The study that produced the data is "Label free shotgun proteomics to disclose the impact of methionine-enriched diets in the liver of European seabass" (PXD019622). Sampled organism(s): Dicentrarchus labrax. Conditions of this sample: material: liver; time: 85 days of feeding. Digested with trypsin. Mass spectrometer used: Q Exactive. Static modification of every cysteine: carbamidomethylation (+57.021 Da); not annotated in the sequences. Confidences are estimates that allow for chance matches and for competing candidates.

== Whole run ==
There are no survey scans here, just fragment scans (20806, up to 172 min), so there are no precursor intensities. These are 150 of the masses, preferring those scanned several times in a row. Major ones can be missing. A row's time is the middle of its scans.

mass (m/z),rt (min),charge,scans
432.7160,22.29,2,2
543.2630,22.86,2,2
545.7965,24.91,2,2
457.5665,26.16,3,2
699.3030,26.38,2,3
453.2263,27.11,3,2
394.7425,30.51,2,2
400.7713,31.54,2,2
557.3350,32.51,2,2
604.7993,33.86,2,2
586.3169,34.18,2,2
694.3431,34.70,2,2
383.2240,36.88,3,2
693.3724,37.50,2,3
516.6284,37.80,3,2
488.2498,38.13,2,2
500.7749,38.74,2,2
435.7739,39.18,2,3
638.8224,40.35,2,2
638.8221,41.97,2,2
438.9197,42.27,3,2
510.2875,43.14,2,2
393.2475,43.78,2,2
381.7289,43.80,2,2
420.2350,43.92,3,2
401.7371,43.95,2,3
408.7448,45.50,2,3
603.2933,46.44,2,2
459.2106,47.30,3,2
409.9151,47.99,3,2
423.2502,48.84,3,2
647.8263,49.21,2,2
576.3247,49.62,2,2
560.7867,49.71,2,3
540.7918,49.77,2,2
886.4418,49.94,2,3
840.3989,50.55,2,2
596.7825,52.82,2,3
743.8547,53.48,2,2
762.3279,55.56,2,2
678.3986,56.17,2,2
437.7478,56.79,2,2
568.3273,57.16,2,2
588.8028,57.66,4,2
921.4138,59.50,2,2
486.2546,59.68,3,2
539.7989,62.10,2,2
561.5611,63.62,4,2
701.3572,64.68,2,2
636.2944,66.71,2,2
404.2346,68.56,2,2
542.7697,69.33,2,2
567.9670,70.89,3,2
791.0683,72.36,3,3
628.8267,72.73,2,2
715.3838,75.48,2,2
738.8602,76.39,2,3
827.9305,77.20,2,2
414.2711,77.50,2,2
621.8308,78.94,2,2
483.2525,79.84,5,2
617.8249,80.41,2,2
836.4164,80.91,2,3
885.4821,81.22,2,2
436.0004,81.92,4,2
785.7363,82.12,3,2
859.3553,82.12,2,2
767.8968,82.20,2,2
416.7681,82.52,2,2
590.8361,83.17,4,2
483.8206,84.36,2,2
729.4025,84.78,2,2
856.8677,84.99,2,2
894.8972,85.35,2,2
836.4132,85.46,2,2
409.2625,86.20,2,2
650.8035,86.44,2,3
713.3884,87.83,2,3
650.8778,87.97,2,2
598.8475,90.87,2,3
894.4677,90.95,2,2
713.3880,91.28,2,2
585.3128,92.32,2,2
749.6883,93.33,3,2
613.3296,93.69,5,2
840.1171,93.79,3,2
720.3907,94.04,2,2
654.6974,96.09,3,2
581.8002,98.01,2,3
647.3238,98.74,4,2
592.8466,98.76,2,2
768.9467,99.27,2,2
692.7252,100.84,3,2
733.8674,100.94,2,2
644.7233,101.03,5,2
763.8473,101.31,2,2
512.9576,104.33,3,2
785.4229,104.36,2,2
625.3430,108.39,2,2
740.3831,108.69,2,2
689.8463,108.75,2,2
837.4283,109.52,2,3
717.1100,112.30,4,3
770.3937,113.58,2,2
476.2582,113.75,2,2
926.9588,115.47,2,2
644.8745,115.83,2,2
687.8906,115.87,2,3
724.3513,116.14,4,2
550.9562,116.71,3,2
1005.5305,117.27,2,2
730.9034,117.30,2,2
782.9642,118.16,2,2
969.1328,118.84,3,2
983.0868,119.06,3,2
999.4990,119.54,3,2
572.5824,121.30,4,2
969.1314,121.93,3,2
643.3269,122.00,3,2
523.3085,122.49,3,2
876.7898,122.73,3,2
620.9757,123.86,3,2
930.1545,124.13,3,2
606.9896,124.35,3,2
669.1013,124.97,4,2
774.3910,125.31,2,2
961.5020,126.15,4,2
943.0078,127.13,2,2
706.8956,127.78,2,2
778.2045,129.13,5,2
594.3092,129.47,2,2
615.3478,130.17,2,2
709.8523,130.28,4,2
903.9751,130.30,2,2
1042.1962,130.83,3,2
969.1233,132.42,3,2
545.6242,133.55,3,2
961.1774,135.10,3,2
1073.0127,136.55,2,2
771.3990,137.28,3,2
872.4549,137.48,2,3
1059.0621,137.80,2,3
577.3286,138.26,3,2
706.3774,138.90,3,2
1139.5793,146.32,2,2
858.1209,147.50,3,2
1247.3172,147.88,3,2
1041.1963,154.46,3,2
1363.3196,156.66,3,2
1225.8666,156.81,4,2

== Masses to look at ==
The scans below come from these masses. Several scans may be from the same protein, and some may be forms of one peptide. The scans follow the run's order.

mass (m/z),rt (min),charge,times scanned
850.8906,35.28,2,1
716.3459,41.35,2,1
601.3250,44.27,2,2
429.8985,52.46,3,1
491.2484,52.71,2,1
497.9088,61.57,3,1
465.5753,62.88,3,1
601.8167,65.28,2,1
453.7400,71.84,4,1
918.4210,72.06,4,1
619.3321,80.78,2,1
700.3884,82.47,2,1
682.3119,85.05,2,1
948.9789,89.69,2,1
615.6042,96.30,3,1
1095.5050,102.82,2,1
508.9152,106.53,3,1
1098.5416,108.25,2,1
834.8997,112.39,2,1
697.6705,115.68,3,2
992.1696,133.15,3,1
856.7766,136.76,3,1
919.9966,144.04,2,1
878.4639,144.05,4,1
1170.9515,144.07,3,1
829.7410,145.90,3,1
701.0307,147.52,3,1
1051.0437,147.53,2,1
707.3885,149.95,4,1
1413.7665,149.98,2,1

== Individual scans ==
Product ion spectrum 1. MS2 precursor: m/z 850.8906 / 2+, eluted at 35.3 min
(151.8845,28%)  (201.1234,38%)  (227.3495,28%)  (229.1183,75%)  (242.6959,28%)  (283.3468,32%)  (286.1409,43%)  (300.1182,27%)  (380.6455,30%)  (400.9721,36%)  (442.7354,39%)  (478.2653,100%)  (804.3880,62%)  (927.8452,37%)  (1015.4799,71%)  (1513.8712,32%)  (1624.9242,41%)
Possible peptides:
- VEGTPSDPNPNDPYAK	strong, 90%
Source protein: GDP-mannose pyrophosphorylase Aa (gmppaa, A0A8C4I1U1)
Marked peaks:
- 201.12: a2
- 229.12: b2
- 286.14: b3
- 300.12: PSD internal
- 478.27: y4
- 804.39: y7
- 1015.48: y9

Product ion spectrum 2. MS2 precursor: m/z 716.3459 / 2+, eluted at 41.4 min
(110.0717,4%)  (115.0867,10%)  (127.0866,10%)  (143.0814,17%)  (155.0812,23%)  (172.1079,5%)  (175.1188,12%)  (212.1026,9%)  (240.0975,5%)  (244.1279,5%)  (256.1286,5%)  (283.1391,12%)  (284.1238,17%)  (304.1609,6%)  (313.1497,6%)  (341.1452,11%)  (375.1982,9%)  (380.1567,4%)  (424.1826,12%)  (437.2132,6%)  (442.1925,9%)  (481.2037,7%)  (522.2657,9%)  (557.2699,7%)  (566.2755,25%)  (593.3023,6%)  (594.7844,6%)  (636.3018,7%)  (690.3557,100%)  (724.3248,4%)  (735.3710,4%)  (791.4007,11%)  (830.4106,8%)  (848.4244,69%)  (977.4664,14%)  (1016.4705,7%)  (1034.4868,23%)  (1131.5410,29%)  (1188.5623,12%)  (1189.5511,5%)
Possible peptides:
- AATGPGEGTPAFAER	very strong, 99%
Source protein: Staphylococcal nuclease domain-containing protein (snd1, A0A8P4FZI6)
Marked peaks:
- 115.09: a2
- 127.09: GP-CO internal
- 143.08: b2
- 155.08: GP internal
- 175.12: y1
- 212.10: GPG internal
- 244.13: b3
- 256.13: TGP internal
- 283.14: b4-H2O
- 284.12: PGE internal
- 304.16: y2
- 313.15: TGPG internal
- 341.15: GPGE internal
- 375.20: y3
- 437.21: b6-H2O
- 442.19: PGEGT internal
- 522.27: y4
- 557.27: y11-H2O²⁺
- 566.28: y11²⁺
- 593.30: y5
- 594.78: y12²⁺
- 636.30: y13-H2O²⁺
- 690.36: y6
- 724.32: b9-H2O
- 791.40: y7
- 830.41: y8-H2O
- 848.42: y8
- 977.47: y9
- 1016.47: y10-H2O
- 1034.49: y10
- 1131.54: y11
- 1188.56: y12

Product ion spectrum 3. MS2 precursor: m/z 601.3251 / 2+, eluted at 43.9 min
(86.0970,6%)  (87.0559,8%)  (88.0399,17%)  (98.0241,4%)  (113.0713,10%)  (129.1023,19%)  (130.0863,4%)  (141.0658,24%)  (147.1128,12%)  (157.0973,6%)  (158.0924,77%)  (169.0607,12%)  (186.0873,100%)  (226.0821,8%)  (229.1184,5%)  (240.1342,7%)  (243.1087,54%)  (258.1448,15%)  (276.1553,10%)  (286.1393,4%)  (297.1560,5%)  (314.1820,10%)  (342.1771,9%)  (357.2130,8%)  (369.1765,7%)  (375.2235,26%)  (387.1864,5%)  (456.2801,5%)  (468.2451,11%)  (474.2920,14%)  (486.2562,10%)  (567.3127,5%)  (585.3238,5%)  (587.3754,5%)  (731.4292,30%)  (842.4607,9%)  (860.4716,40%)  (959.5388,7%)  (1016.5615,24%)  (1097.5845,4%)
Possible peptides:
- NAGVEGSLVVEK	very strong, 99%
Source protein: 60 kDa heat shock protein, mitochondrial (hspd1, A0A8P4KN40)
Marked peaks:
- 86.10: L/I immonium
- 87.06: a1
- 129.10: y1-H2O
- 130.09: y1-NH3
- 147.11: y1
- 157.10: GV internal
- 158.09: a2
- 169.06: b2-NH3
- 186.09: b2
- 226.08: b3-NH3
- 229.12: VE internal
- 243.11: b3
- 258.14: y2-H2O
- 276.16: y2
- 286.14: GVE internal
- 314.18: a4
- 342.18: b4
- 357.21: y3-H2O
- 375.22: y3
- 387.19: EGSL internal
- 456.28: y4-H2O
- 474.29: y4
- 587.38: y5
- 731.43: y7
- 842.46: y8-H2O
- 860.47: y8
- 959.54: y9
- 1016.56: y10

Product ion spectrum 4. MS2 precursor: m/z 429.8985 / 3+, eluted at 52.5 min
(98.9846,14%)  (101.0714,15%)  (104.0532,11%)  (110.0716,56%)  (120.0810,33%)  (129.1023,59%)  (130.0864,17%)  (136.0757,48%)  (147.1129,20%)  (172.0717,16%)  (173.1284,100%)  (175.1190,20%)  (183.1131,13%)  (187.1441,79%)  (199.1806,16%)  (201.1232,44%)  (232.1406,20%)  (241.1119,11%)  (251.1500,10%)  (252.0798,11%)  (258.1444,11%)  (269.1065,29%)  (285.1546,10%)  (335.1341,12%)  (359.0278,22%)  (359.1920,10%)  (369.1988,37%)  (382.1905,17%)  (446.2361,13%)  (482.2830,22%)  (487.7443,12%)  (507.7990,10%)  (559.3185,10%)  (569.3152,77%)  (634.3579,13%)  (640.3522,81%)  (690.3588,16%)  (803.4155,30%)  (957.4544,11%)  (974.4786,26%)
Possible peptides:
- TIMHLMINNAK as its M+2 isotope	strong, 90%
Source protein: Dynamin-2 (dnm2a, A0A8C4EHF6)
Marked peaks:
- 104.05: M immonium
- 110.07: H immonium
- 129.10: y1-H2O
- 130.09: y1-NH3
- 147.11: y1
- 187.14: a2
- 201.12: y2-NH3
- 382.19: IMH internal
- 446.24: y4
- 559.32: y5
- 690.36: y6

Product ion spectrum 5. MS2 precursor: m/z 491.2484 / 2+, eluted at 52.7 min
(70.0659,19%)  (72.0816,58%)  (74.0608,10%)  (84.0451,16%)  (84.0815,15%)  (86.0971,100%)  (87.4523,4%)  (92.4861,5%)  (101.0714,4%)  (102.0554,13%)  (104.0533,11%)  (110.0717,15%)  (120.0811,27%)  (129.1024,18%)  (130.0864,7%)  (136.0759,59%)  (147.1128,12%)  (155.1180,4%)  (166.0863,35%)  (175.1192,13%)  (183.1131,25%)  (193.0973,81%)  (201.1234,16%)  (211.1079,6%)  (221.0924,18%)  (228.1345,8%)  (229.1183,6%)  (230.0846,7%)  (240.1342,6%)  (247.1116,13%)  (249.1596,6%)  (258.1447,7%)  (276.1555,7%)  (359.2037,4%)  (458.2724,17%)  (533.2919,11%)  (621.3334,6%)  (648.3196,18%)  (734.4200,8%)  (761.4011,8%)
Possible peptides:
- GYLDGSLEK	very strong, 99%
Source protein: Cytochrome P450, family 20, subfamily A, polypeptide 1 (LOC127378669, A0A8C4DV92)
Marked peaks:
- 84.05: E-H2O immonium
- 84.08: K-NH3 immonium
- 86.10: L/I immonium
- 102.06: E immonium
- 129.10: y1-H2O
- 130.09: y1-NH3
- 136.08: Y immonium
- 147.11: y1
- 183.11: SL-H2O internal
- 193.10: a2
- 201.12: SL internal
- 221.09: b2
- 229.12: LD internal
- 258.14: y2-H2O
- 276.16: y2
- 533.29: y5
- 648.32: y6
- 761.40: y7

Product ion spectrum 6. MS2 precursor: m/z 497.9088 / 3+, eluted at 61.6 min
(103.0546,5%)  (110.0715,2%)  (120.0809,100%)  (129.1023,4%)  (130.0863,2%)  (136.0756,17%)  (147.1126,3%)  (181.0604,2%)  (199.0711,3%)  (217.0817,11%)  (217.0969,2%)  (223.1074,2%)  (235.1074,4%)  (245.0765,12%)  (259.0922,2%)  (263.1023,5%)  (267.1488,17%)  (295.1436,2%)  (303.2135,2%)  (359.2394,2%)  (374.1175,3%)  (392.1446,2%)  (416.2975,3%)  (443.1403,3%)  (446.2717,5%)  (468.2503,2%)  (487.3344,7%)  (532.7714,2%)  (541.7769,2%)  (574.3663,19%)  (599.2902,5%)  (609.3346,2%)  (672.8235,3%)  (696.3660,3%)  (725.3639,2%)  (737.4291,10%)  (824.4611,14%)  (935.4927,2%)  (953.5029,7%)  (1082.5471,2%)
Possible peptides:
- FFDEESYSALRK	very strong, 99%
Source protein: Translocon-associated protein subunit delta (A0A8C4I5K4)
Marked peaks:
- 120.08: F immonium
- 129.10: y1-H2O
- 130.09: y1-NH3
- 136.08: Y immonium
- 147.11: y1
- 199.07: ES-H2O internal
- 217.08: ES internal
- 235.11: FD-CO internal
- 245.08: DE internal
- 259.09: EE internal
- 263.10: FD internal
- 267.15: a2
- 295.14: b2
- 303.21: y2
- 374.12: DEE internal
- 392.14: FDE internal
- 416.30: y3
- 468.25: y8-H2O²⁺
- 487.33: y4
- 532.77: y9-H2O²⁺
- 541.78: y9²⁺
- 574.37: y5
- 599.29: y10²⁺
- 672.82: y11²⁺
- 737.43: y6
- 824.46: y7
- 935.49: y8-H2O
- 953.50: y8
- 1082.55: y9

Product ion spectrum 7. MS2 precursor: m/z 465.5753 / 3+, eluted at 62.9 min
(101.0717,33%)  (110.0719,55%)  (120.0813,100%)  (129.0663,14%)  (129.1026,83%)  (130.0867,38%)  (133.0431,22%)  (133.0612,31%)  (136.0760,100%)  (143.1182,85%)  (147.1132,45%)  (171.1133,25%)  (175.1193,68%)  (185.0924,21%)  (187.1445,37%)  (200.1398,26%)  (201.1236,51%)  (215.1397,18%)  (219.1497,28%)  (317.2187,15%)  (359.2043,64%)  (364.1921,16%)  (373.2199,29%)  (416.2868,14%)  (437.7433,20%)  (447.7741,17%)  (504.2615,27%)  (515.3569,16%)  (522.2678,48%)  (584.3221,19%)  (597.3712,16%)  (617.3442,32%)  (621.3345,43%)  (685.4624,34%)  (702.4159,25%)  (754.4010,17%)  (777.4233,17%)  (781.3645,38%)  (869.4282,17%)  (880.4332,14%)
Possible peptides:
- GITTAAVCVYPSR	very strong, 99%
Source protein: Deoxyribose-phosphate aldolase (A0A8P4KMP5)
Marked peaks:
- 133.04: C(cam) immonium
- 136.08: Y immonium
- 143.12: a2
- 171.11: b2
- 175.12: y1
- 359.20: y3
- 504.26: y4-H2O
- 522.27: y4
- 621.33: y5
- 781.36: y6
- 880.43: y7

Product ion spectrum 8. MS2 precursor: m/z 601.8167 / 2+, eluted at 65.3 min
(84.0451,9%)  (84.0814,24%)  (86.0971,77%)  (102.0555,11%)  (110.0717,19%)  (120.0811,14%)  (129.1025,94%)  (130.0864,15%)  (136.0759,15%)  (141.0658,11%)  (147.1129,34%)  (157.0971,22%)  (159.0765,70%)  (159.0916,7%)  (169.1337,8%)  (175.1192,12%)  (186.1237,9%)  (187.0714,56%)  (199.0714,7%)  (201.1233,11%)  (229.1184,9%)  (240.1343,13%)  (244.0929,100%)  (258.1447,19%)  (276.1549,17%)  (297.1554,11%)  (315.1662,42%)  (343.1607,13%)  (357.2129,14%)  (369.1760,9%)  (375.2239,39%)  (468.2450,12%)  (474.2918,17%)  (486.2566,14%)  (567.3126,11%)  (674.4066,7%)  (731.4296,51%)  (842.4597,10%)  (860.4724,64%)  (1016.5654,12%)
Compared with scan 3, this peptide measures about 0.98 Da heavier. The peaks in common include that scan's y1, y2, y3, y4, y7, y8 and y10. Moved by the same mass: scan 3's b2 to 187.07, b3 to 244.09, b4 to 343.16.
Possible peptides:
- N[Deamidated]AGVEGSLVVEK	very strong, 98%
Source protein: 60 kDa heat shock protein, mitochondrial (hspd1, A0A8P4KN40)
Marked peaks:
- 84.05: E-H2O immonium
- 84.08: K-NH3 immonium
- 86.10: L/I immonium
- 102.06: E immonium
- 129.10: y1-H2O
- 130.09: y1-NH3
- 147.11: y1
- 157.10: GV internal
- 159.08: a2
- 187.07: b2
- 201.12: SL internal
- 229.12: VE internal
- 244.09: b3
- 258.14: y2-H2O
- 276.15: y2
- 315.17: a4
- 343.16: b4
- 357.21: y3-H2O
- 375.22: y3
- 474.29: y4
- 674.41: y6
- 731.43: y7
- 842.46: y8-H2O
- 860.47: y8
- 1016.57: y10

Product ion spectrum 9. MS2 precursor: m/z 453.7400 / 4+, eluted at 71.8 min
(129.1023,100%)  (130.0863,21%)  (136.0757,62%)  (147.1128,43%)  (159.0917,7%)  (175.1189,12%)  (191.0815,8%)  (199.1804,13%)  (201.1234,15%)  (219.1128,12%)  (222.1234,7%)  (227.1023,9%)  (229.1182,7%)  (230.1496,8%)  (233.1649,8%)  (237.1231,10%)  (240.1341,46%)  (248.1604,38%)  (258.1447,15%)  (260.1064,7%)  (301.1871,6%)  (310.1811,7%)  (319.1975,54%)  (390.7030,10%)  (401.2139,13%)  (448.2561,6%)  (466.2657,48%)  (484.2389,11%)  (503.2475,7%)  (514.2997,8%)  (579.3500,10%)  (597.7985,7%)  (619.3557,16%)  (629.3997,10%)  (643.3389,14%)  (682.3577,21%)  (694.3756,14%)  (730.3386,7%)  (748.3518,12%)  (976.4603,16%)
Possible peptides: unidentified

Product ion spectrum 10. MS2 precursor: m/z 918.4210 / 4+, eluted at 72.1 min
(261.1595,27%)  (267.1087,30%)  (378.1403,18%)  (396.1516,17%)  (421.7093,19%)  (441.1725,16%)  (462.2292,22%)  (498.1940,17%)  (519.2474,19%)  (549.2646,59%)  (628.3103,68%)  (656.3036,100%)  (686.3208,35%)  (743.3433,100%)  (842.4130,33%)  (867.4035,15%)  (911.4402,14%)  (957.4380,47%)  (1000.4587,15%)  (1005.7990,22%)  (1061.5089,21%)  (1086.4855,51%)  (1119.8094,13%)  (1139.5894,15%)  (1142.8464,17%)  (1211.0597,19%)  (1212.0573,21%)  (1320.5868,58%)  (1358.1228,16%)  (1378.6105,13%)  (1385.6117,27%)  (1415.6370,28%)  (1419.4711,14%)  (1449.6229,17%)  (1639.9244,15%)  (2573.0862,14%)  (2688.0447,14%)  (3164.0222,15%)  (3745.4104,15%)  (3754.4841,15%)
Possible peptides:
- FLEEHPGGEEVLREQAGGNATESFEDVGHSTDAR	strong, 90%
Source protein: Cytochrome b5 (cyb5a, A0A8C4NQ54)
Marked peaks:
- 261.16: b2
- 267.11: EH internal
- 378.14: EEH-H2O internal
- 396.15: EEH internal
- 421.71: y8²⁺
- 441.17: HSTD internal
- 462.23: y4
- 519.25: b4
- 549.26: y5
- 628.31: a5
- 656.30: b5
- 686.32: y6
- 743.34: y7
- 842.41: y8
- 867.40: b8
- 911.44: b16²⁺
- 957.44: y9
- 1005.80: y29³⁺
- 1086.49: y10
- 1211.06: b23-NH3²⁺
- 1320.59: y12
- 1449.62: y13

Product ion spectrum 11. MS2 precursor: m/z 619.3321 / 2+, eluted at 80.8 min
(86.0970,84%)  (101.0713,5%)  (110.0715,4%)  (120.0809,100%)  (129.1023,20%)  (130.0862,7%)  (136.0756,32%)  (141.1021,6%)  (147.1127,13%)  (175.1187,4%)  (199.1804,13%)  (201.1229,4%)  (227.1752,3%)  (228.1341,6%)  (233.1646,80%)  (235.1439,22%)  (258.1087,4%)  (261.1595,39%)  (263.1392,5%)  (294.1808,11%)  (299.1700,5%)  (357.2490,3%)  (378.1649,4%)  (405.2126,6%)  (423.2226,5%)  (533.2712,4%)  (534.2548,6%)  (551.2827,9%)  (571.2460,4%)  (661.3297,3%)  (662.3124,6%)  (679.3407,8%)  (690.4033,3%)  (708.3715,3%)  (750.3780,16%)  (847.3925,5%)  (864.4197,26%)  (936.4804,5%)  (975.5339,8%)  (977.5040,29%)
Possible peptides:
- FLLNAQQEFK	very strong, 99%
Source protein: GDP-mannose pyrophosphorylase Aa (gmppaa, A0A8C4I1U1)
Marked peaks:
- 86.10: L/I immonium
- 101.07: Q immonium
- 120.08: F immonium
- 129.10: y1-H2O
- 130.09: y1-NH3
- 147.11: y1
- 199.18: LL-CO internal
- 227.18: LL internal
- 228.13: LN internal
- 233.16: a2
- 258.11: QE internal
- 261.16: b2
- 294.18: y2
- 299.17: LNA internal
- 405.21: y3-H2O
- 423.22: y3
- 533.27: y4-H2O
- 534.25: y4-NH3
- 551.28: y4
- 661.33: y5-H2O
- 662.31: y5-NH3
- 679.34: y5
- 750.38: y6
- 847.39: y7-NH3
- 864.42: y7
- 977.50: y8

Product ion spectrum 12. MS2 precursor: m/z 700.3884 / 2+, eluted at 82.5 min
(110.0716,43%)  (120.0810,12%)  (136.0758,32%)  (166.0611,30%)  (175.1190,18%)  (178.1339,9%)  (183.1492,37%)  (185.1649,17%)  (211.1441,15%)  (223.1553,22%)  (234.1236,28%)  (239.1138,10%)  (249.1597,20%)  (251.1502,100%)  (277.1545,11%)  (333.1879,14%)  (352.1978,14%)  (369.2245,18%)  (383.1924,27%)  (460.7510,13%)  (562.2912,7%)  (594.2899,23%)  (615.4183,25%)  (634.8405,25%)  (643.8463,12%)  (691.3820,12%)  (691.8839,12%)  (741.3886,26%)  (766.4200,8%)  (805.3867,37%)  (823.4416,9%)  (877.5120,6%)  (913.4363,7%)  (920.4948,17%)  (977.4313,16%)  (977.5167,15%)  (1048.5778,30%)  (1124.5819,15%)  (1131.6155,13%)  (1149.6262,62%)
Possible peptides:
- LHTGNFDIITLR	very strong, 99%
Source protein: Alanine--glyoxylate aminotransferase 2, mitochondrial (LOC127370292, A0A8C4HAX1)
Marked peaks:
- 110.07: H immonium
- 120.08: F immonium
- 175.12: y1
- 223.16: a2
- 239.11: HT internal
- 251.15: b2
- 352.20: b3
- 615.42: y5
- 634.84: y11-H2O²⁺
- 643.85: y11²⁺
- 691.38: prec-H2O²⁺
- 691.88: prec-H2O²⁺ M+1
- 877.51: y7
- 1048.58: y9
- 1131.62: y10-H2O
- 1149.63: y10
Apparently also in the isolation window: YLFGPGPSNVPPR (2+), giving b2 277.15, y3 369.22, y7 766.42, y8 823.44, y9 920.49, y10 977.52, y11 1124.58

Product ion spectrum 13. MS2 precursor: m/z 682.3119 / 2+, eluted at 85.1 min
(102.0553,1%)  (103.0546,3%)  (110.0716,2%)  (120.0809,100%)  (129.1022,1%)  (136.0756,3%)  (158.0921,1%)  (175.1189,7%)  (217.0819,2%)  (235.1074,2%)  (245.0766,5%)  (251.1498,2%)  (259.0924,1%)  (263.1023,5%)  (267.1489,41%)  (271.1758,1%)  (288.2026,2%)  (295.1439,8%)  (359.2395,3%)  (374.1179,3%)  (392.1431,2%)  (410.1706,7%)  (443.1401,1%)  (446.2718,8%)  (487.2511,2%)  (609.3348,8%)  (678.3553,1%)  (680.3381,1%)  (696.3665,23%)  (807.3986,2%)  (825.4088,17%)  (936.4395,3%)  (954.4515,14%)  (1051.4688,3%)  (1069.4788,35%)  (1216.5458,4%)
Relative to scan 6, the neutral mass is about 128.10 Da lighter. Recurring here: that scan's b2. Moved by the same mass: that scan's y2 to 175.12 (y1 here), y3 to 288.20 (y2 here), y4 to 359.24 (y3 here), y5 to 446.27 (y4 here), y6 to 609.33 (y5 here).
Possible peptides:
- FFDEESYSALR	very strong, 99%
Source protein: Translocon-associated protein subunit delta (A0A8C4I5K4)
Marked peaks:
- 102.06: E immonium
- 120.08: F immonium
- 136.08: Y immonium
- 158.09: y1-NH3
- 175.12: y1
- 217.08: ES internal
- 235.11: FD-CO internal
- 245.08: DE internal
- 259.09: EE internal
- 263.10: FD internal
- 267.15: a2
- 271.18: y2-NH3
- 288.20: y2
- 295.14: b2
- 359.24: y3
- 374.12: DEE internal
- 392.14: FDE internal
- 410.17: b3
- 446.27: y4
- 609.33: y5
- 678.36: y6-H2O
- 696.37: y6
- 807.40: y7-H2O
- 825.41: y7
- 936.44: y8-H2O
- 954.45: y8
- 1051.47: y9-H2O
- 1069.48: y9
- 1216.55: y10

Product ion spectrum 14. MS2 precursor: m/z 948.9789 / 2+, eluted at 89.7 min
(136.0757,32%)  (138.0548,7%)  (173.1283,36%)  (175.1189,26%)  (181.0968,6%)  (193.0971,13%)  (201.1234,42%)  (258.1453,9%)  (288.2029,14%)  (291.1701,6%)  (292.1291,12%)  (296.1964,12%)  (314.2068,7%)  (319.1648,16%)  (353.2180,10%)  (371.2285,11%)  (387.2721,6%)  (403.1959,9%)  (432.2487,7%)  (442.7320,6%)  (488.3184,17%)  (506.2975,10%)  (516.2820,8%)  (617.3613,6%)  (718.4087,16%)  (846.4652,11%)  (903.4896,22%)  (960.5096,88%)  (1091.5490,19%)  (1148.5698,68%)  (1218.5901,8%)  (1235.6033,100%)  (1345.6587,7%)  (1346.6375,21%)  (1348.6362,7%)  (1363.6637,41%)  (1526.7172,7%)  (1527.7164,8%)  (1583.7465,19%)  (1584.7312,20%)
Possible peptides:
- SLLGYQSGMGGGATETVIR	very strong, 99%
Source protein: Cytochrome P450, family 20, subfamily A, polypeptide 1 (LOC127378669, A0A8C4DV92)
Marked peaks:
- 136.08: Y immonium
- 173.13: a2
- 175.12: y1
- 201.12: b2
- 288.20: y2
- 292.13: YQ internal
- 296.20: b3-H2O
- 314.21: b3
- 353.22: b4-H2O
- 371.23: b4
- 387.27: y3
- 488.32: y4
- 516.28: b5-H2O
- 617.36: y5
- 718.41: y6
- 846.47: y8
- 903.49: y9
- 960.51: y10
- 1091.55: y11
- 1148.57: y12
- 1235.60: y13
- 1345.66: y14-H2O
- 1346.64: y14-NH3
- 1363.66: y14
- 1526.72: y15
- 1527.72: y15 M+1
- 1583.75: y16

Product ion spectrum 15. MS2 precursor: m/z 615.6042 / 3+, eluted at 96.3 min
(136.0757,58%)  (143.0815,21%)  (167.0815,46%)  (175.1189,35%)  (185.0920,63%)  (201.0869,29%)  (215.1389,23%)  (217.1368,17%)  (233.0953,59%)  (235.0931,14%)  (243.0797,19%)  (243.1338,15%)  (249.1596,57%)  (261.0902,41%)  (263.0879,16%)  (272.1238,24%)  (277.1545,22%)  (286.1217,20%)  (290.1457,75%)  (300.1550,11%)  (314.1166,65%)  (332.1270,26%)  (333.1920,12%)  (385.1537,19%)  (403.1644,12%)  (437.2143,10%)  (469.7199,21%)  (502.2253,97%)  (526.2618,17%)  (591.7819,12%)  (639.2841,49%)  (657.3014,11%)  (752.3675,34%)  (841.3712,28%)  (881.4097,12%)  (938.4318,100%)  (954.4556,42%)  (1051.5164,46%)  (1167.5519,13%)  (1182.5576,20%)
Possible peptides:
- EMAAEMMIGELHPDDR	very strong, 99%
Source protein: Cytochrome b5 (cyb5a, A0A8C4NQ54)
Marked peaks:
- 143.08: AA internal
- 175.12: y1
- 201.09: AE internal
- 215.14: EL-CO internal
- 233.10: a2
- 235.09: MM-CO internal
- 243.08: b2-H2O
- 243.13: EL internal
- 261.09: b2
- 263.09: MM internal
- 272.12: AAE internal
- 290.15: y2
- 300.16: IGE internal
- 314.12: b3-H2O
- 332.13: b3
- 385.15: b4-H2O
- 403.16: b4
- 437.21: GELH internal
- 469.72: y8²⁺
- 502.23: y4
- 526.26: y9²⁺
- 591.78: y10²⁺
- 639.28: y5
- 657.30: y11²⁺
- 752.37: y6
- 881.41: y7
- 938.43: y8
- 1051.52: y9
- 1182.56: y10

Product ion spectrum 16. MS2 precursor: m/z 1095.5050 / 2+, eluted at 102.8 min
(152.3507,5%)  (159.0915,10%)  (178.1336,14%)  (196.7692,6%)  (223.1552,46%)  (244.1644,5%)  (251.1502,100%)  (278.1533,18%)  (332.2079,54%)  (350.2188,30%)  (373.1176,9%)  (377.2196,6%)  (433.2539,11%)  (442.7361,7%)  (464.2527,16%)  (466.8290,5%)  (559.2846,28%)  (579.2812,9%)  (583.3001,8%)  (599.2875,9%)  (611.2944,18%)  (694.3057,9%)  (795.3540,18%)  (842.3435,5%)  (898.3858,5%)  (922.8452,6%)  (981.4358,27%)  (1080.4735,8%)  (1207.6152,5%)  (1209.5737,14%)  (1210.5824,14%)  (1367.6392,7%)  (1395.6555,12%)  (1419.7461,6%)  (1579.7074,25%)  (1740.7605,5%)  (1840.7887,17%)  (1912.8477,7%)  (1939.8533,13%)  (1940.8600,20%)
Possible peptides:
- HLVTCPDCLLWTDDSVMK	very strong, 99%
Source protein: Apolipoprotein M (A0A8P4KDX2)
Marked peaks:
- 159.09: W immonium
- 223.16: a2
- 251.15: b2
- 278.15: y2
- 332.21: b3-H2O
- 350.22: b3
- 373.12: CPD internal
- 377.22: y3
- 433.25: b4-H2O
- 464.25: y4
- 579.28: y5
- 583.30: a5
- 599.29: PDCLL internal
- 611.29: b5
- 694.31: y6
- 795.35: y7
- 898.39: b15-H2O²⁺
- 981.44: y8
- 1207.62: y10
- 1209.57: b10
- 1210.58: b10 M+1
- 1367.64: y11
- 1395.66: b11
- 1579.71: y13
- 1840.79: y15
- 1912.85: b16
- 1939.85: y16
- 1940.86: y16 M+1

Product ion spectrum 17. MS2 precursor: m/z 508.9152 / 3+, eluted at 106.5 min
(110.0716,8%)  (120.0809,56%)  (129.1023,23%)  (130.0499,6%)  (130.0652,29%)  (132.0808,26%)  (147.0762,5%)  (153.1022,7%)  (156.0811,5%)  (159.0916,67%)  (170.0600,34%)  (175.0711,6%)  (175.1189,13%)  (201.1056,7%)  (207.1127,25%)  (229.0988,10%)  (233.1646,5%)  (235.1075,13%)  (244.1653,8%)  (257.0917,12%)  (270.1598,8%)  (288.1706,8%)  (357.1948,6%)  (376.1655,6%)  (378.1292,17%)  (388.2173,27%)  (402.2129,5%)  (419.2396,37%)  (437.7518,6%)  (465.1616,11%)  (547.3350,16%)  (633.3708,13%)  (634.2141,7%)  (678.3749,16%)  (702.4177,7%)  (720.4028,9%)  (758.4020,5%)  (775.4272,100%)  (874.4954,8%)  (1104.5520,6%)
Possible peptides:
- WSFDDVPMKPFR	very strong, 99%
Source protein: Protein BCCIP homolog (A0A8P4GI15)
Marked peaks:
- 120.08: F immonium
- 159.09: W immonium
- 175.12: y1
- 201.11: PM-CO internal
- 207.11: SF-CO internal
- 229.10: PM internal
- 235.11: SF internal
- 357.19: PMK internal
- 378.13: FDD internal
- 388.22: y6²⁺
- 402.21: y3-NH3
- 419.24: y3
- 437.75: y7²⁺
- 465.16: SFDD internal
- 547.34: y4
- 678.37: y5
- 758.40: y6-NH3
- 775.43: y6
- 874.50: y7
- 1104.55: y9

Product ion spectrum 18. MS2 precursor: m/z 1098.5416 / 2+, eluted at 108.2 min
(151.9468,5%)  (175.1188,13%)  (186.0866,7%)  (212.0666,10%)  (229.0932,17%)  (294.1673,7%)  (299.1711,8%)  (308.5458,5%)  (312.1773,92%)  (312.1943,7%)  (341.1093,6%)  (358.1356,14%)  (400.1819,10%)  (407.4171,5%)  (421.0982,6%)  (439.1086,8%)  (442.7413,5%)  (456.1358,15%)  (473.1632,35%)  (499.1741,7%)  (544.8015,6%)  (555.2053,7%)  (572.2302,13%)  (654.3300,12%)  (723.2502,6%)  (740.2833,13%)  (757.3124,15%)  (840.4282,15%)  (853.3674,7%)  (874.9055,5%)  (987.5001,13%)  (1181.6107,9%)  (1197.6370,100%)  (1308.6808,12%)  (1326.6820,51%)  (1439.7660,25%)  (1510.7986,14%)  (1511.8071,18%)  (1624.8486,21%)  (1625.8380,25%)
Possible peptides:
- NNEDVNAIEPLFSVNIDHR	very strong, 99%
Source protein: Translocon-associated protein subunit delta (A0A8C4I5K4)
Marked peaks:
- 175.12: y1
- 186.09: NA internal
- 212.07: b2-NH3
- 229.09: b2
- 294.17: y2-H2O
- 299.17: NAI internal
- 312.18: y2
- 341.11: b3-NH3
- 358.14: b3
- 400.18: DVNA internal
- 456.14: b4-NH3
- 473.16: b4
- 555.21: b5-NH3
- 572.23: b5
- 654.33: y5
- 740.28: b7-NH3
- 757.31: b7
- 840.43: y7
- 853.37: b8-NH3
- 987.50: y8
- 1197.64: y10
- 1308.68: y11-H2O
- 1326.68: y11
- 1439.77: y12
- 1510.80: y13
- 1511.81: y13 M+1
- 1624.85: y14
- 1625.84: y14 M+1

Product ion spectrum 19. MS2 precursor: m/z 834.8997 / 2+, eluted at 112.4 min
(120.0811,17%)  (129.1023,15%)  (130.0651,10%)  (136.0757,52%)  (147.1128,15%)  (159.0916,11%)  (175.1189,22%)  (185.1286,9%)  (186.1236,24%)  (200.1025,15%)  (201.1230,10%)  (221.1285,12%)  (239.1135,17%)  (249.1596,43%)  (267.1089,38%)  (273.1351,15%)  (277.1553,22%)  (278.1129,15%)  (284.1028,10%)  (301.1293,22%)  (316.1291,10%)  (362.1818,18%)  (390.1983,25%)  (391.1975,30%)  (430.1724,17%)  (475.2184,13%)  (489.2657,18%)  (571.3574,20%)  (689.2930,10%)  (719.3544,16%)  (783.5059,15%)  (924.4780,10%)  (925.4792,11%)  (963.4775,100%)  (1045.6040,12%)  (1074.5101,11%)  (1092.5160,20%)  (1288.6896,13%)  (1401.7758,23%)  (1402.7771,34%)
Possible peptides:
- LYNWEPFTEVGADK	very strong, 99%
Source protein: PLAC domain-containing protein (A0A8C4E9K7)
Marked peaks:
- 120.08: F immonium
- 129.10: y1-H2O
- 136.08: Y immonium
- 147.11: y1
- 159.09: W immonium
- 249.16: a2
- 273.14: NW-CO internal
- 277.16: b2
- 278.11: YN internal
- 301.13: NW internal
- 316.13: WE internal
- 390.20: y4
- 391.20: b3
- 430.17: NWE internal
- 475.22: EPFT internal
- 489.27: y5
- 689.29: b5-NH3
- 719.35: y7
- 963.48: y9
- 1074.51: y10-H2O
- 1092.52: y10
Apparently also in the isolation window: HELGADFDLVPSLVR (2+), giving y1 175.12, b2 267.11, y5 571.36, y7 783.51, y9 1045.60, y12 1288.69, y13 1401.78

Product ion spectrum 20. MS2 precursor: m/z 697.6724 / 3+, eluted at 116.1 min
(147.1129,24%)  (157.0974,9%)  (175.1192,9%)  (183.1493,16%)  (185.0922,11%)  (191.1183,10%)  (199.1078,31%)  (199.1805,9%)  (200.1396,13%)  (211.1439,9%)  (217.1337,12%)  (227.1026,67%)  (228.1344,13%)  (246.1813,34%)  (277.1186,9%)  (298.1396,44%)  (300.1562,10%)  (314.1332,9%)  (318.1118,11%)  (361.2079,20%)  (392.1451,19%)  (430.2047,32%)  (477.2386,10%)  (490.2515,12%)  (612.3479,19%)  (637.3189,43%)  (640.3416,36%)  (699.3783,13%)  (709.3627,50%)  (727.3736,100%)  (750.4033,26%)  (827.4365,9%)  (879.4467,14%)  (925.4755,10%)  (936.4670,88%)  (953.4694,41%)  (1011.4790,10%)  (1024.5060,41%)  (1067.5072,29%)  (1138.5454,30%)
Possible peptides:
- ASRDPLSPEAMGEIFEDVK	very strong, 99%
Source protein: Alanine--glyoxylate aminotransferase 2, mitochondrial (LOC127370292, A0A8C4HAX1)
Marked peaks:
- 147.11: y1
- 157.10: SP-CO internal
- 183.15: PL-CO internal
- 185.09: SP internal
- 199.11: PE-CO internal
- 211.14: PL internal
- 227.10: PE internal
- 246.18: y2
- 277.12: FE internal
- 298.14: PEA internal
- 300.16: GEI internal
- 314.13: SPE internal
- 318.11: MGE internal
- 361.21: y3
- 392.15: FED internal
- 430.20: b4
- 477.24: b9²⁺
- 490.25: y4
- 612.35: a6
- 637.32: y5
- 640.34: b6
- 699.38: a7
- 709.36: b7-H2O
- 727.37: b7
- 750.40: y6
- 879.45: y7
- 925.48: a9
- 936.47: y8
- 953.47: b9
- 1024.51: b10
- 1067.51: y9
- 1138.55: y10

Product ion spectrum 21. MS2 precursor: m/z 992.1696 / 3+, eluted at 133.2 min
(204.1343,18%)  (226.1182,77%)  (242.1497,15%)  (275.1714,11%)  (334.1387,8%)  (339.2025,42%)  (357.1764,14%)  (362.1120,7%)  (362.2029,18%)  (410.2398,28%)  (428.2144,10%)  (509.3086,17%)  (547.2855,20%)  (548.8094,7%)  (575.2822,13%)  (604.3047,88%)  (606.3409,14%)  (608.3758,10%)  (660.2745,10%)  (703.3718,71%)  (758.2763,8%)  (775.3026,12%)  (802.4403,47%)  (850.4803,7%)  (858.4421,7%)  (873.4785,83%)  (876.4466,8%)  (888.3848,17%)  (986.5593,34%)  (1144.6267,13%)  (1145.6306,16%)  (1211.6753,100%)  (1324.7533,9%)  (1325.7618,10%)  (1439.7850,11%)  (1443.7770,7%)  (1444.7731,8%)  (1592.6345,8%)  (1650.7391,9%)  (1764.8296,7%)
Possible peptides:
- LQDAFSTIGQSCNLDLPQIAVVGGQSAGK	strong, 95%
Source protein: Dynamin-2 (dnm2a, A0A8C4EHF6)
Marked peaks:
- 204.13: y2
- 226.12: PQ internal
- 242.15: b2
- 275.17: y3
- 334.14: DAF internal
- 339.20: LPQ internal
- 357.18: b3
- 362.11: SCN internal
- 362.20: y4
- 410.24: PQIA internal
- 428.21: b4
- 509.31: PQIAV internal
- 547.29: y6
- 548.81: y12-H2O²⁺
- 575.28: b5
- 604.30: y7
- 606.34: y13²⁺
- 608.38: PQIAVV internal
- 703.37: y8
- 802.44: y9
- 858.44: b8-H2O
- 873.48: y10
- 876.45: b8
- 986.56: y11
- 1211.68: y13
- 1324.75: y14
- 1325.76: y14 M+1
- 1439.79: y15
- 1650.74: b15

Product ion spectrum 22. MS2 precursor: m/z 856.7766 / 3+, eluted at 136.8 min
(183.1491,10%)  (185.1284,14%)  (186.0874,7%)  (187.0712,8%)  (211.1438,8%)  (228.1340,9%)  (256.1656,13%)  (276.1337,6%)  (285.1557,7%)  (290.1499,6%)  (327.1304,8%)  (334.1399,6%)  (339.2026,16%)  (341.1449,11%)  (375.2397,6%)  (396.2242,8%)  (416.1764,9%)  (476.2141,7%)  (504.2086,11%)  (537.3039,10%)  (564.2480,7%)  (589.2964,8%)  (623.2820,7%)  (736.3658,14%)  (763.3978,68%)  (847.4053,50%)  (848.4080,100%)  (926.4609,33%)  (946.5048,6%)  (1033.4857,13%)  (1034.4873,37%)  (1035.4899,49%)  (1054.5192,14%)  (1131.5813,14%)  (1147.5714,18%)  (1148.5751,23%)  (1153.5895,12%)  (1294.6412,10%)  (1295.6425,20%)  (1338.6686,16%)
Possible peptides:
- IAAFFGEPIQGVGGAVQYPENYLK	strong, 90%
Source protein: Alanine--glyoxylate aminotransferase 2, mitochondrial (LOC127370292, A0A8C4HAX1)
Marked peaks:
- 185.13: b2
- 186.09: GGA internal
- 228.13: GAV internal
- 256.17: b3
- 285.16: QGV internal
- 290.15: AAF internal
- 334.14: FGE internal
- 339.20: PIQ internal
- 341.14: PEN internal
- 396.22: PIQG internal
- 504.21: YPEN internal
- 537.30: y4
- 736.37: b7
- 763.40: y6
- 926.46: y7
- 946.50: b9
- 1054.52: y8
- 1131.58: b11
- 1148.58: y21-NH3²⁺
- 1153.59: y9
- 1338.67: y12

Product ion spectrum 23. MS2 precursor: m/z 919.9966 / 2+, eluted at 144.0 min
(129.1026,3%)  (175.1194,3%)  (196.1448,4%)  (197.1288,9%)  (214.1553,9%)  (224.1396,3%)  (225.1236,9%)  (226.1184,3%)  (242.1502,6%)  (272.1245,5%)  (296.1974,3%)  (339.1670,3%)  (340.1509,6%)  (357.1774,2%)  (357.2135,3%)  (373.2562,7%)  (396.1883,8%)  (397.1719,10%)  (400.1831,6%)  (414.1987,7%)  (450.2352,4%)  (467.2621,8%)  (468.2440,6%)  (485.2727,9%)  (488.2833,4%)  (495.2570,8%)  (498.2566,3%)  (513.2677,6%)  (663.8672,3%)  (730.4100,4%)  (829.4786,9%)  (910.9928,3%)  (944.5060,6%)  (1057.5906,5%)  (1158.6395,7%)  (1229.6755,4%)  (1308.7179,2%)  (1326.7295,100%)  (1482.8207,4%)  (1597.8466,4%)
Possible peptides:
- QLDGVPATLDVLEDVVR	very strong, 99%
Source protein: (S)-2-hydroxy-acid oxidase (hao1, A0A8C4EIC0)
Marked peaks:
- 175.12: y1
- 197.13: VP internal
- 214.16: a2
- 224.14: b2-H2O
- 225.12: b2-NH3
- 242.15: b2
- 272.12: DGV internal
- 339.17: b3-H2O
- 340.15: b3-NH3
- 357.18: b3
- 373.26: y3
- 396.19: b4-H2O
- 397.17: b4-NH3
- 414.20: b4
- 485.27: a5
- 488.28: y4
- 495.26: b5-H2O
- 498.26: PATLD internal
- 513.27: b5
- 663.87: y12²⁺
- 730.41: y6
- 829.48: y7
- 910.99: prec-H2O²⁺
- 944.51: y8
- 1057.59: y9
- 1158.64: y10
- 1229.68: y11
- 1308.72: y12-H2O
- 1326.73: y12
- 1482.82: y14
- 1597.85: y15

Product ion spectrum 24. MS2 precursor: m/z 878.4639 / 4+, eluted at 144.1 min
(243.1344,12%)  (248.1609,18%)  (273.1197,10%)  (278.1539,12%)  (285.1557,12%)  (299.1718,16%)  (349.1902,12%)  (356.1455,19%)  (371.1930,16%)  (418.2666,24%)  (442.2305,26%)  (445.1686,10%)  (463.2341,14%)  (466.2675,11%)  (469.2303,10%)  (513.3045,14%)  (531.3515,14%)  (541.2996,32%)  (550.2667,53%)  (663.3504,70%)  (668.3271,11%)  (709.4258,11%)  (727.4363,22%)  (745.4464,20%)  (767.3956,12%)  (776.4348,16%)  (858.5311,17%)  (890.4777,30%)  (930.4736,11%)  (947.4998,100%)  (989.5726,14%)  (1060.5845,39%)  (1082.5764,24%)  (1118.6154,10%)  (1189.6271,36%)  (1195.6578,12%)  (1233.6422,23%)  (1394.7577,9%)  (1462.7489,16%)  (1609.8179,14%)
Possible peptides:
- LSKPVTTPEEIAQVATISANGDVEIGNIISNAMK	strong, 90%
Source protein: 60 kDa heat shock protein, mitochondrial (hspd1, A0A8P4KN40)
Marked peaks:
- 243.13: EI internal
- 273.12: SAN internal
- 278.15: y2
- 285.16: IGN internal
- 299.17: AQV internal
- 349.19: y3
- 356.15: PEE internal
- 442.23: EIAQ internal
- 463.23: y4
- 469.23: PEEI internal
- 550.27: y5
- 663.35: y6
- 668.33: PEEIAQ internal
- 709.43: b7-H2O
- 727.44: b7
- 776.43: y7
- 890.48: y8
- 930.47: y9-NH3
- 947.50: y9
- 1060.58: y10
- 1082.58: b10
- 1189.63: y11
- 1195.66: b11
- 1394.76: b13

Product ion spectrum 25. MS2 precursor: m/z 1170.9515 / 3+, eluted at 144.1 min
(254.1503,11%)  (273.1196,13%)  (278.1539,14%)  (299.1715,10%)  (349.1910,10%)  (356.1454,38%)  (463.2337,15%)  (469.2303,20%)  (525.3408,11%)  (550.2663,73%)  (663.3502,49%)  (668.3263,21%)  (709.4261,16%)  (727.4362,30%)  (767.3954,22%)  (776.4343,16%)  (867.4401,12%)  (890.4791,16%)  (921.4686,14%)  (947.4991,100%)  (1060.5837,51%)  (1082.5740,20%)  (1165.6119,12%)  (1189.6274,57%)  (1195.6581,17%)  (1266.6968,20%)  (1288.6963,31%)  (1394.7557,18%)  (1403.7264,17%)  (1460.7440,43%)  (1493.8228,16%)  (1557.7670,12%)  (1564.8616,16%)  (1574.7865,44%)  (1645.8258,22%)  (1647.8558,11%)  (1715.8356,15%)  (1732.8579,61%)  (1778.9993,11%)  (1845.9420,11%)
Same neutral mass as scan 24, in a different charge state and at about the same time. Recurring here: that scan's y4, y5, y6, y7, y8, y9, y10 and y11.
Possible peptides:
- LSKPVTTPEEIAQVATISANGDVEIGNIISNAMK	very strong, 99%
Source protein: 60 kDa heat shock protein, mitochondrial (hspd1, A0A8P4KN40)
Marked peaks:
- 273.12: SAN internal
- 278.15: y2
- 299.17: AQV internal
- 349.19: y3
- 356.15: PEE internal
- 463.23: y4
- 469.23: PEEI internal
- 525.34: b5
- 550.27: y5
- 663.35: y6
- 668.33: PEEIAQ internal
- 709.43: b7-H2O
- 727.44: b7
- 776.43: y7
- 890.48: y8
- 947.50: y9
- 1060.58: y10
- 1082.57: b10
- 1189.63: y11
- 1195.66: b11
- 1266.70: b12
- 1288.70: y12
- 1394.76: b13
- 1403.73: y13
- 1460.74: y14
- 1493.82: b14
- 1557.77: y15-NH3
- 1564.86: b15
- 1574.79: y15
- 1645.83: y16
- 1715.84: y17-NH3
- 1732.86: y17
- 1779.00: b17
- 1845.94: y18

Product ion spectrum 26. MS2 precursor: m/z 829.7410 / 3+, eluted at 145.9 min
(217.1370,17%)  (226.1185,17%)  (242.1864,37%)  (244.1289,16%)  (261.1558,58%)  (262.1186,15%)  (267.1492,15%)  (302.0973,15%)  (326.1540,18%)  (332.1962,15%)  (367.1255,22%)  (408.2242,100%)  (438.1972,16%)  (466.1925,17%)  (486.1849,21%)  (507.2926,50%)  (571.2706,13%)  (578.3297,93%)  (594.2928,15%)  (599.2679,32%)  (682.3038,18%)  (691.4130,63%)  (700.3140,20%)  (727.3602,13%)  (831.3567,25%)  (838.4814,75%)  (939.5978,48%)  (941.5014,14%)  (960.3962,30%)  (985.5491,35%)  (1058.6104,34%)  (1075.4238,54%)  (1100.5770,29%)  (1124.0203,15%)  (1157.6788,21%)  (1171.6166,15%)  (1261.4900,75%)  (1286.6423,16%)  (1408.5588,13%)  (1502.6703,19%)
Possible peptides:
- IKPPMCITMEDADFFLAVFNK	very strong, 99%
Source protein: Alanine--glyoxylate aminotransferase 2, mitochondrial (LOC127370292, A0A8C4HAX1)
Marked peaks:
- 242.19: b2
- 244.13: y2-NH3
- 261.16: y2
- 262.12: FN internal
- 302.10: DAD internal
- 326.15: PPM internal
- 332.20: FLA internal
- 408.22: y3
- 486.18: PPMC internal
- 507.29: y4
- 578.33: y5
- 599.27: PPMCI internal
- 691.41: y6
- 700.31: PPMCIT internal
- 727.36: b6
- 838.48: y7
- 941.50: b8
- 985.55: y8
- 1100.58: y9
- 1171.62: y10
- 1286.64: y11
- 1502.67: b13

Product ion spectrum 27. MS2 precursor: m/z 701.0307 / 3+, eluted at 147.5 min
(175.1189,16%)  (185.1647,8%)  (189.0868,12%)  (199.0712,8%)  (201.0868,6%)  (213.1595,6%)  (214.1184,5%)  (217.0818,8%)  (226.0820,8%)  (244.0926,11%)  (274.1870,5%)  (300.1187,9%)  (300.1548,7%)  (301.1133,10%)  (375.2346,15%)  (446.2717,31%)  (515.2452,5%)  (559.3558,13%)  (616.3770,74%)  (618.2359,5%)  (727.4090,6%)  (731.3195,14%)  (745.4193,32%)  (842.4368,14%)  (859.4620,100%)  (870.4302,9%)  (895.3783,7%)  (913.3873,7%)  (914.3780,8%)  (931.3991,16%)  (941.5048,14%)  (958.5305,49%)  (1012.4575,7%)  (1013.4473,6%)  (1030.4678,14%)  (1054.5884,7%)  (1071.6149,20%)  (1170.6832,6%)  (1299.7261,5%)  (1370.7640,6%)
Possible peptides:
- DTTGENIAEVLVNEGLATVR	very strong, 99%
Source protein: Staphylococcal nuclease domain-containing protein (snd1, A0A8P4FZI6)
Marked peaks:
- 175.12: y1
- 185.16: VL-CO internal
- 189.09: a2
- 199.07: b2-H2O
- 201.09: AE internal
- 213.16: VL internal
- 214.12: VN internal
- 217.08: b2
- 226.08: EN-H2O internal
- 244.09: EN internal
- 274.19: y2
- 300.12: b3-H2O
- 300.15: AEV internal
- 301.11: GEN internal
- 375.23: y3
- 446.27: y4
- 559.36: y5
- 616.38: y6
- 618.24: b6
- 727.41: y7-H2O
- 731.32: b7
- 745.42: y7
- 842.44: y8-NH3
- 859.46: y8
- 913.39: b9-H2O
- 914.38: b9-NH3
- 931.40: b9
- 941.50: y9-NH3
- 958.53: y9
- 1012.46: b10-H2O
- 1013.45: b10-NH3
- 1030.47: b10
- 1054.59: y10-NH3
- 1071.61: y10
- 1170.68: y11
- 1299.73: y12
- 1370.76: y13

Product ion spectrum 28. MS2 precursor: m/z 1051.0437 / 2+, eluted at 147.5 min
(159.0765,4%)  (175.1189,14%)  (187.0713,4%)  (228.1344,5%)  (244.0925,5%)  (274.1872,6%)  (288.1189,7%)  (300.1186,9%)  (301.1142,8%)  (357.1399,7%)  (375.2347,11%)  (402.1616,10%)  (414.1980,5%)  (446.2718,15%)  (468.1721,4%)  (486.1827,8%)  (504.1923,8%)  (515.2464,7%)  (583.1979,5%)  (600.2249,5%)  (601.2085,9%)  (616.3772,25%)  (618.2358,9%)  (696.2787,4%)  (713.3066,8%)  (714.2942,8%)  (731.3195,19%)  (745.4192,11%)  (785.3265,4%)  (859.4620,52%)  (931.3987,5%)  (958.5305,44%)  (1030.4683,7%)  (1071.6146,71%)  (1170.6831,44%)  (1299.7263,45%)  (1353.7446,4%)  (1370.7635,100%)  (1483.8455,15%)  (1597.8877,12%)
Same neutral mass as scan 27, in a different charge state and at about the same time. Shared peaks include that scan's y6, y7, y8, y9, y10, y11, y12 and y13.
Possible peptides:
- DTTGENIAEVLVNEGLATVR	very strong, 99%
Source protein: Staphylococcal nuclease domain-containing protein (snd1, A0A8P4FZI6)
Marked peaks:
- 159.08: TG internal
- 175.12: y1
- 187.07: GE internal
- 228.13: NI internal
- 244.09: EN internal
- 274.19: y2
- 288.12: TGE internal
- 300.12: b3-H2O
- 301.11: GEN internal
- 357.14: b4-H2O
- 375.23: y3
- 402.16: TGEN internal
- 414.20: GENI internal
- 446.27: y4
- 486.18: b5-H2O
- 504.19: b5
- 600.22: b6-H2O
- 601.21: b6-NH3
- 616.38: y6
- 618.24: b6
- 713.31: b7-H2O
- 714.29: b7-NH3
- 731.32: b7
- 745.42: y7
- 785.33: b8-NH3
- 859.46: y8
- 931.40: b9
- 958.53: y9
- 1030.47: b10
- 1071.61: y10
- 1170.68: y11
- 1299.73: y12
- 1353.74: y13-NH3
- 1370.76: y13
- 1483.85: y14
- 1597.89: y15

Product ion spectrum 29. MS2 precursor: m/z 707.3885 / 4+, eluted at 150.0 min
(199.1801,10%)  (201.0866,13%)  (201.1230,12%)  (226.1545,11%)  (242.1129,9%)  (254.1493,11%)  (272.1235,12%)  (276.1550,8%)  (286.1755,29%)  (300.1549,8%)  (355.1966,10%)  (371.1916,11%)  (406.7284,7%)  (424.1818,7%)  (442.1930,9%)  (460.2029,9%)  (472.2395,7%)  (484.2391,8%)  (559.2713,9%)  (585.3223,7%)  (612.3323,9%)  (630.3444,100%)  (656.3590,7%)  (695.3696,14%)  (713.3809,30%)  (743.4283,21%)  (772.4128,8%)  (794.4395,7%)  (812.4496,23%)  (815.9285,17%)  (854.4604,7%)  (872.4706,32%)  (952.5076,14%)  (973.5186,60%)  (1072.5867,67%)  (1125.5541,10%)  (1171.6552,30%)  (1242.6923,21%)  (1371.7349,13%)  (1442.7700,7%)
Possible peptides:
- TALLDAAGVASLLSTAEAVVTEIPKEEK	very strong, 99%
Source protein: 60 kDa heat shock protein, mitochondrial (hspd1, A0A8P4KN40)
Marked peaks:
- 201.09: AE internal
- 201.12: SL internal
- 226.15: PK internal
- 272.12: AEA internal
- 276.16: y2
- 286.18: b3
- 300.15: LDA internal
- 355.20: PKE internal
- 371.19: LDAA internal
- 484.24: PKEE internal
- 585.32: b6
- 612.33: y5-H2O
- 630.34: y5
- 656.36: b7
- 695.37: b8-H2O
- 713.38: b8
- 743.43: y6
- 772.41: y14²⁺
- 794.44: b9-H2O
- 812.45: b9
- 815.93: y15²⁺
- 854.46: y7-H2O
- 872.47: y7
- 952.51: b11-H2O
- 973.52: y8
- 1072.59: y9
- 1171.66: y10
- 1242.69: y11
- 1371.73: y12
- 1442.77: y13

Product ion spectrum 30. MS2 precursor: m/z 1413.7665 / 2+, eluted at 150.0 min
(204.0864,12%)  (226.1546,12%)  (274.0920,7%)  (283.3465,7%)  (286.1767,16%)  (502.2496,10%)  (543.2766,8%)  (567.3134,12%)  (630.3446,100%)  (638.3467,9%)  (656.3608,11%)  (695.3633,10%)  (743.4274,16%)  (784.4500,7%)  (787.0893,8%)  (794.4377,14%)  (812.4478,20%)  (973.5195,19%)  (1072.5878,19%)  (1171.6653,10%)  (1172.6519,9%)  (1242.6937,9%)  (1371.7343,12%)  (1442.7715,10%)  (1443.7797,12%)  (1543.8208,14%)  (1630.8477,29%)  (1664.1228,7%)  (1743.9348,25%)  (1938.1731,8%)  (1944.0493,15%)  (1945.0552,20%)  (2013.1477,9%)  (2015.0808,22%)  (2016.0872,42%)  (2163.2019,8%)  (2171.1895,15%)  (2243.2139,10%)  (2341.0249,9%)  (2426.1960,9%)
The same neutral mass as scan 29, at another charge and at about the same time. Shared peaks include that scan's y5, y6, y8, y9, y10, y11, y12 and y13.
Possible peptides:
- TALLDAAGVASLLSTAEAVVTEIPKEEK	very strong, 99%
Source protein: 60 kDa heat shock protein, mitochondrial (hspd1, A0A8P4KN40)
Marked peaks:
- 226.15: PK internal
- 286.18: b3
- 567.31: b6-H2O
- 630.34: y5
- 638.35: b7-H2O
- 656.36: b7
- 743.43: y6
- 784.45: a9
- 794.44: b9-H2O
- 812.45: b9
- 973.52: y8
- 1072.59: y9
- 1171.67: y10
- 1242.69: y11
- 1371.73: y12
- 1442.77: y13
- 1443.78: y13 M+1
- 1543.82: y14
- 1630.85: y15
- 1743.93: y16
- 1944.05: y18
- 1945.06: y18 M+1
- 2015.08: y19
- 2016.09: y19 M+1
- 2171.19: y21

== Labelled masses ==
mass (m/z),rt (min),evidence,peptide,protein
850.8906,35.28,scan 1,VEGTPSDPNPNDPYAK,gmppaa
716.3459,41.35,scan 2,AATGPGEGTPAFAER,snd1
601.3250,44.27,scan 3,NAGVEGSLVVEK,hspd1
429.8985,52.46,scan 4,TIMHLMINNAK as its M+2 isotope,dnm2a
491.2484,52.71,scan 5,GYLDGSLEK,"Cytochrome P450, family 20, subfamily A, polypeptide 1 (A0A8C4DV92)"
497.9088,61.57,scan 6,FFDEESYSALRK,Translocon-associated protein subunit delta (A0A8C4I5K4)
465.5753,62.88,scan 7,GITTAAVCVYPSR,Deoxyribose-phosphate aldolase (A0A8P4KMP5)
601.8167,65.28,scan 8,N[Deamidated]AGVEGSLVVEK,hspd1
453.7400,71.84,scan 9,not assigned,-
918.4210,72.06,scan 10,FLEEHPGGEEVLREQAGGNATESFEDVGHSTDAR,cyb5a
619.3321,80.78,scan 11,FLLNAQQEFK,gmppaa
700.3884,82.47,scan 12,LHTGNFDIITLR,"Alanine--glyoxylate aminotransferase 2, mitochondrial (A0A8C4HAX1)"
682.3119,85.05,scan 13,FFDEESYSALR,Translocon-associated protein subunit delta (A0A8C4I5K4)
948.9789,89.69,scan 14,SLLGYQSGMGGGATETVIR,"Cytochrome P450, family 20, subfamily A, polypeptide 1 (A0A8C4DV92)"
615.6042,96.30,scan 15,EMAAEMMIGELHPDDR,cyb5a
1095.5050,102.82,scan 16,HLVTCPDCLLWTDDSVMK,Apolipoprotein M (A0A8P4KDX2)
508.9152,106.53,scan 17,WSFDDVPMKPFR,Protein BCCIP homolog (A0A8P4GI15)
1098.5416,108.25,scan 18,NNEDVNAIEPLFSVNIDHR,Translocon-associated protein subunit delta (A0A8C4I5K4)
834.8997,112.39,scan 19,LYNWEPFTEVGADK,PLAC domain-containing protein (A0A8C4E9K7)
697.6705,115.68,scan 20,ASRDPLSPEAMGEIFEDVK,"Alanine--glyoxylate aminotransferase 2, mitochondrial (A0A8C4HAX1)"
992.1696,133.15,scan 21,LQDAFSTIGQSCNLDLPQIAVVGGQSAGK,dnm2a
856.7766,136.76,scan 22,IAAFFGEPIQGVGGAVQYPENYLK,"Alanine--glyoxylate aminotransferase 2, mitochondrial (A0A8C4HAX1)"
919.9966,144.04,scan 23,QLDGVPATLDVLEDVVR,hao1
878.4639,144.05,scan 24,LSKPVTTPEEIAQVATISANGDVEIGNIISNAMK,hspd1
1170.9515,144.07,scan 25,LSKPVTTPEEIAQVATISANGDVEIGNIISNAMK,hspd1
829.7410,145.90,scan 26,IKPPMCITMEDADFFLAVFNK,"Alanine--glyoxylate aminotransferase 2, mitochondrial (A0A8C4HAX1)"
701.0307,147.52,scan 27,DTTGENIAEVLVNEGLATVR,snd1
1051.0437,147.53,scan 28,DTTGENIAEVLVNEGLATVR,snd1
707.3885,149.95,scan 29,TALLDAAGVASLLSTAEAVVTEIPKEEK,hspd1
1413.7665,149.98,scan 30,TALLDAAGVASLLSTAEAVVTEIPKEEK,hspd1

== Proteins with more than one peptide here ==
- Scans 1 and 11: 2 peptides of GDP-mannose pyrophosphorylase Aa (gmppaa, A0A8C4I1U1). These scans cover residues 90-99 and 382-397 of its 449 residues.
- Scans 2, 27 and 28: 2 peptides of Staphylococcal nuclease domain-containing protein (snd1, A0A8P4FZI6). These scans cover residues 116-135 and 425-439 of its 911 residues.
- Scans 3, 8, 24, 25, 29 and 30: 3 peptides of 60 kDa heat shock protein, mitochondrial (hspd1, A0A8P4KN40). These scans cover residues 158-191, 482-493 and 527-554 of its 579 residues.
- Scans 4 and 21: 2 peptides of Dynamin-2 (dnm2a, A0A8C4EHF6). These scans cover residues 16-44 and 695-705 of its 887 residues.
- Scans 5 and 14: 2 peptides of Cytochrome P450, family 20, subfamily A, polypeptide 1 (LOC127378669, A0A8C4DV92). These scans cover residues 106-124 and 209-217 of its 462 residues.
- Scans 6, 13 and 18: 3 peptides of Translocon-associated protein subunit delta (A0A8C4I5K4). These scans cover residues 101-112 and 116-134 of its 168 residues.
- Scans 10 and 15: 2 peptides of Cytochrome b5 (cyb5a, A0A8C4NQ54). These scans cover residues 42-91 of its 137 residues.
- Scans 12, 20, 22 and 26: 4 peptides of Alanine--glyoxylate aminotransferase 2, mitochondrial (LOC127370292, A0A8C4HAX1). These scans cover residues 188-199, 286-309, 451-469 and 487-507 of its 516 residues.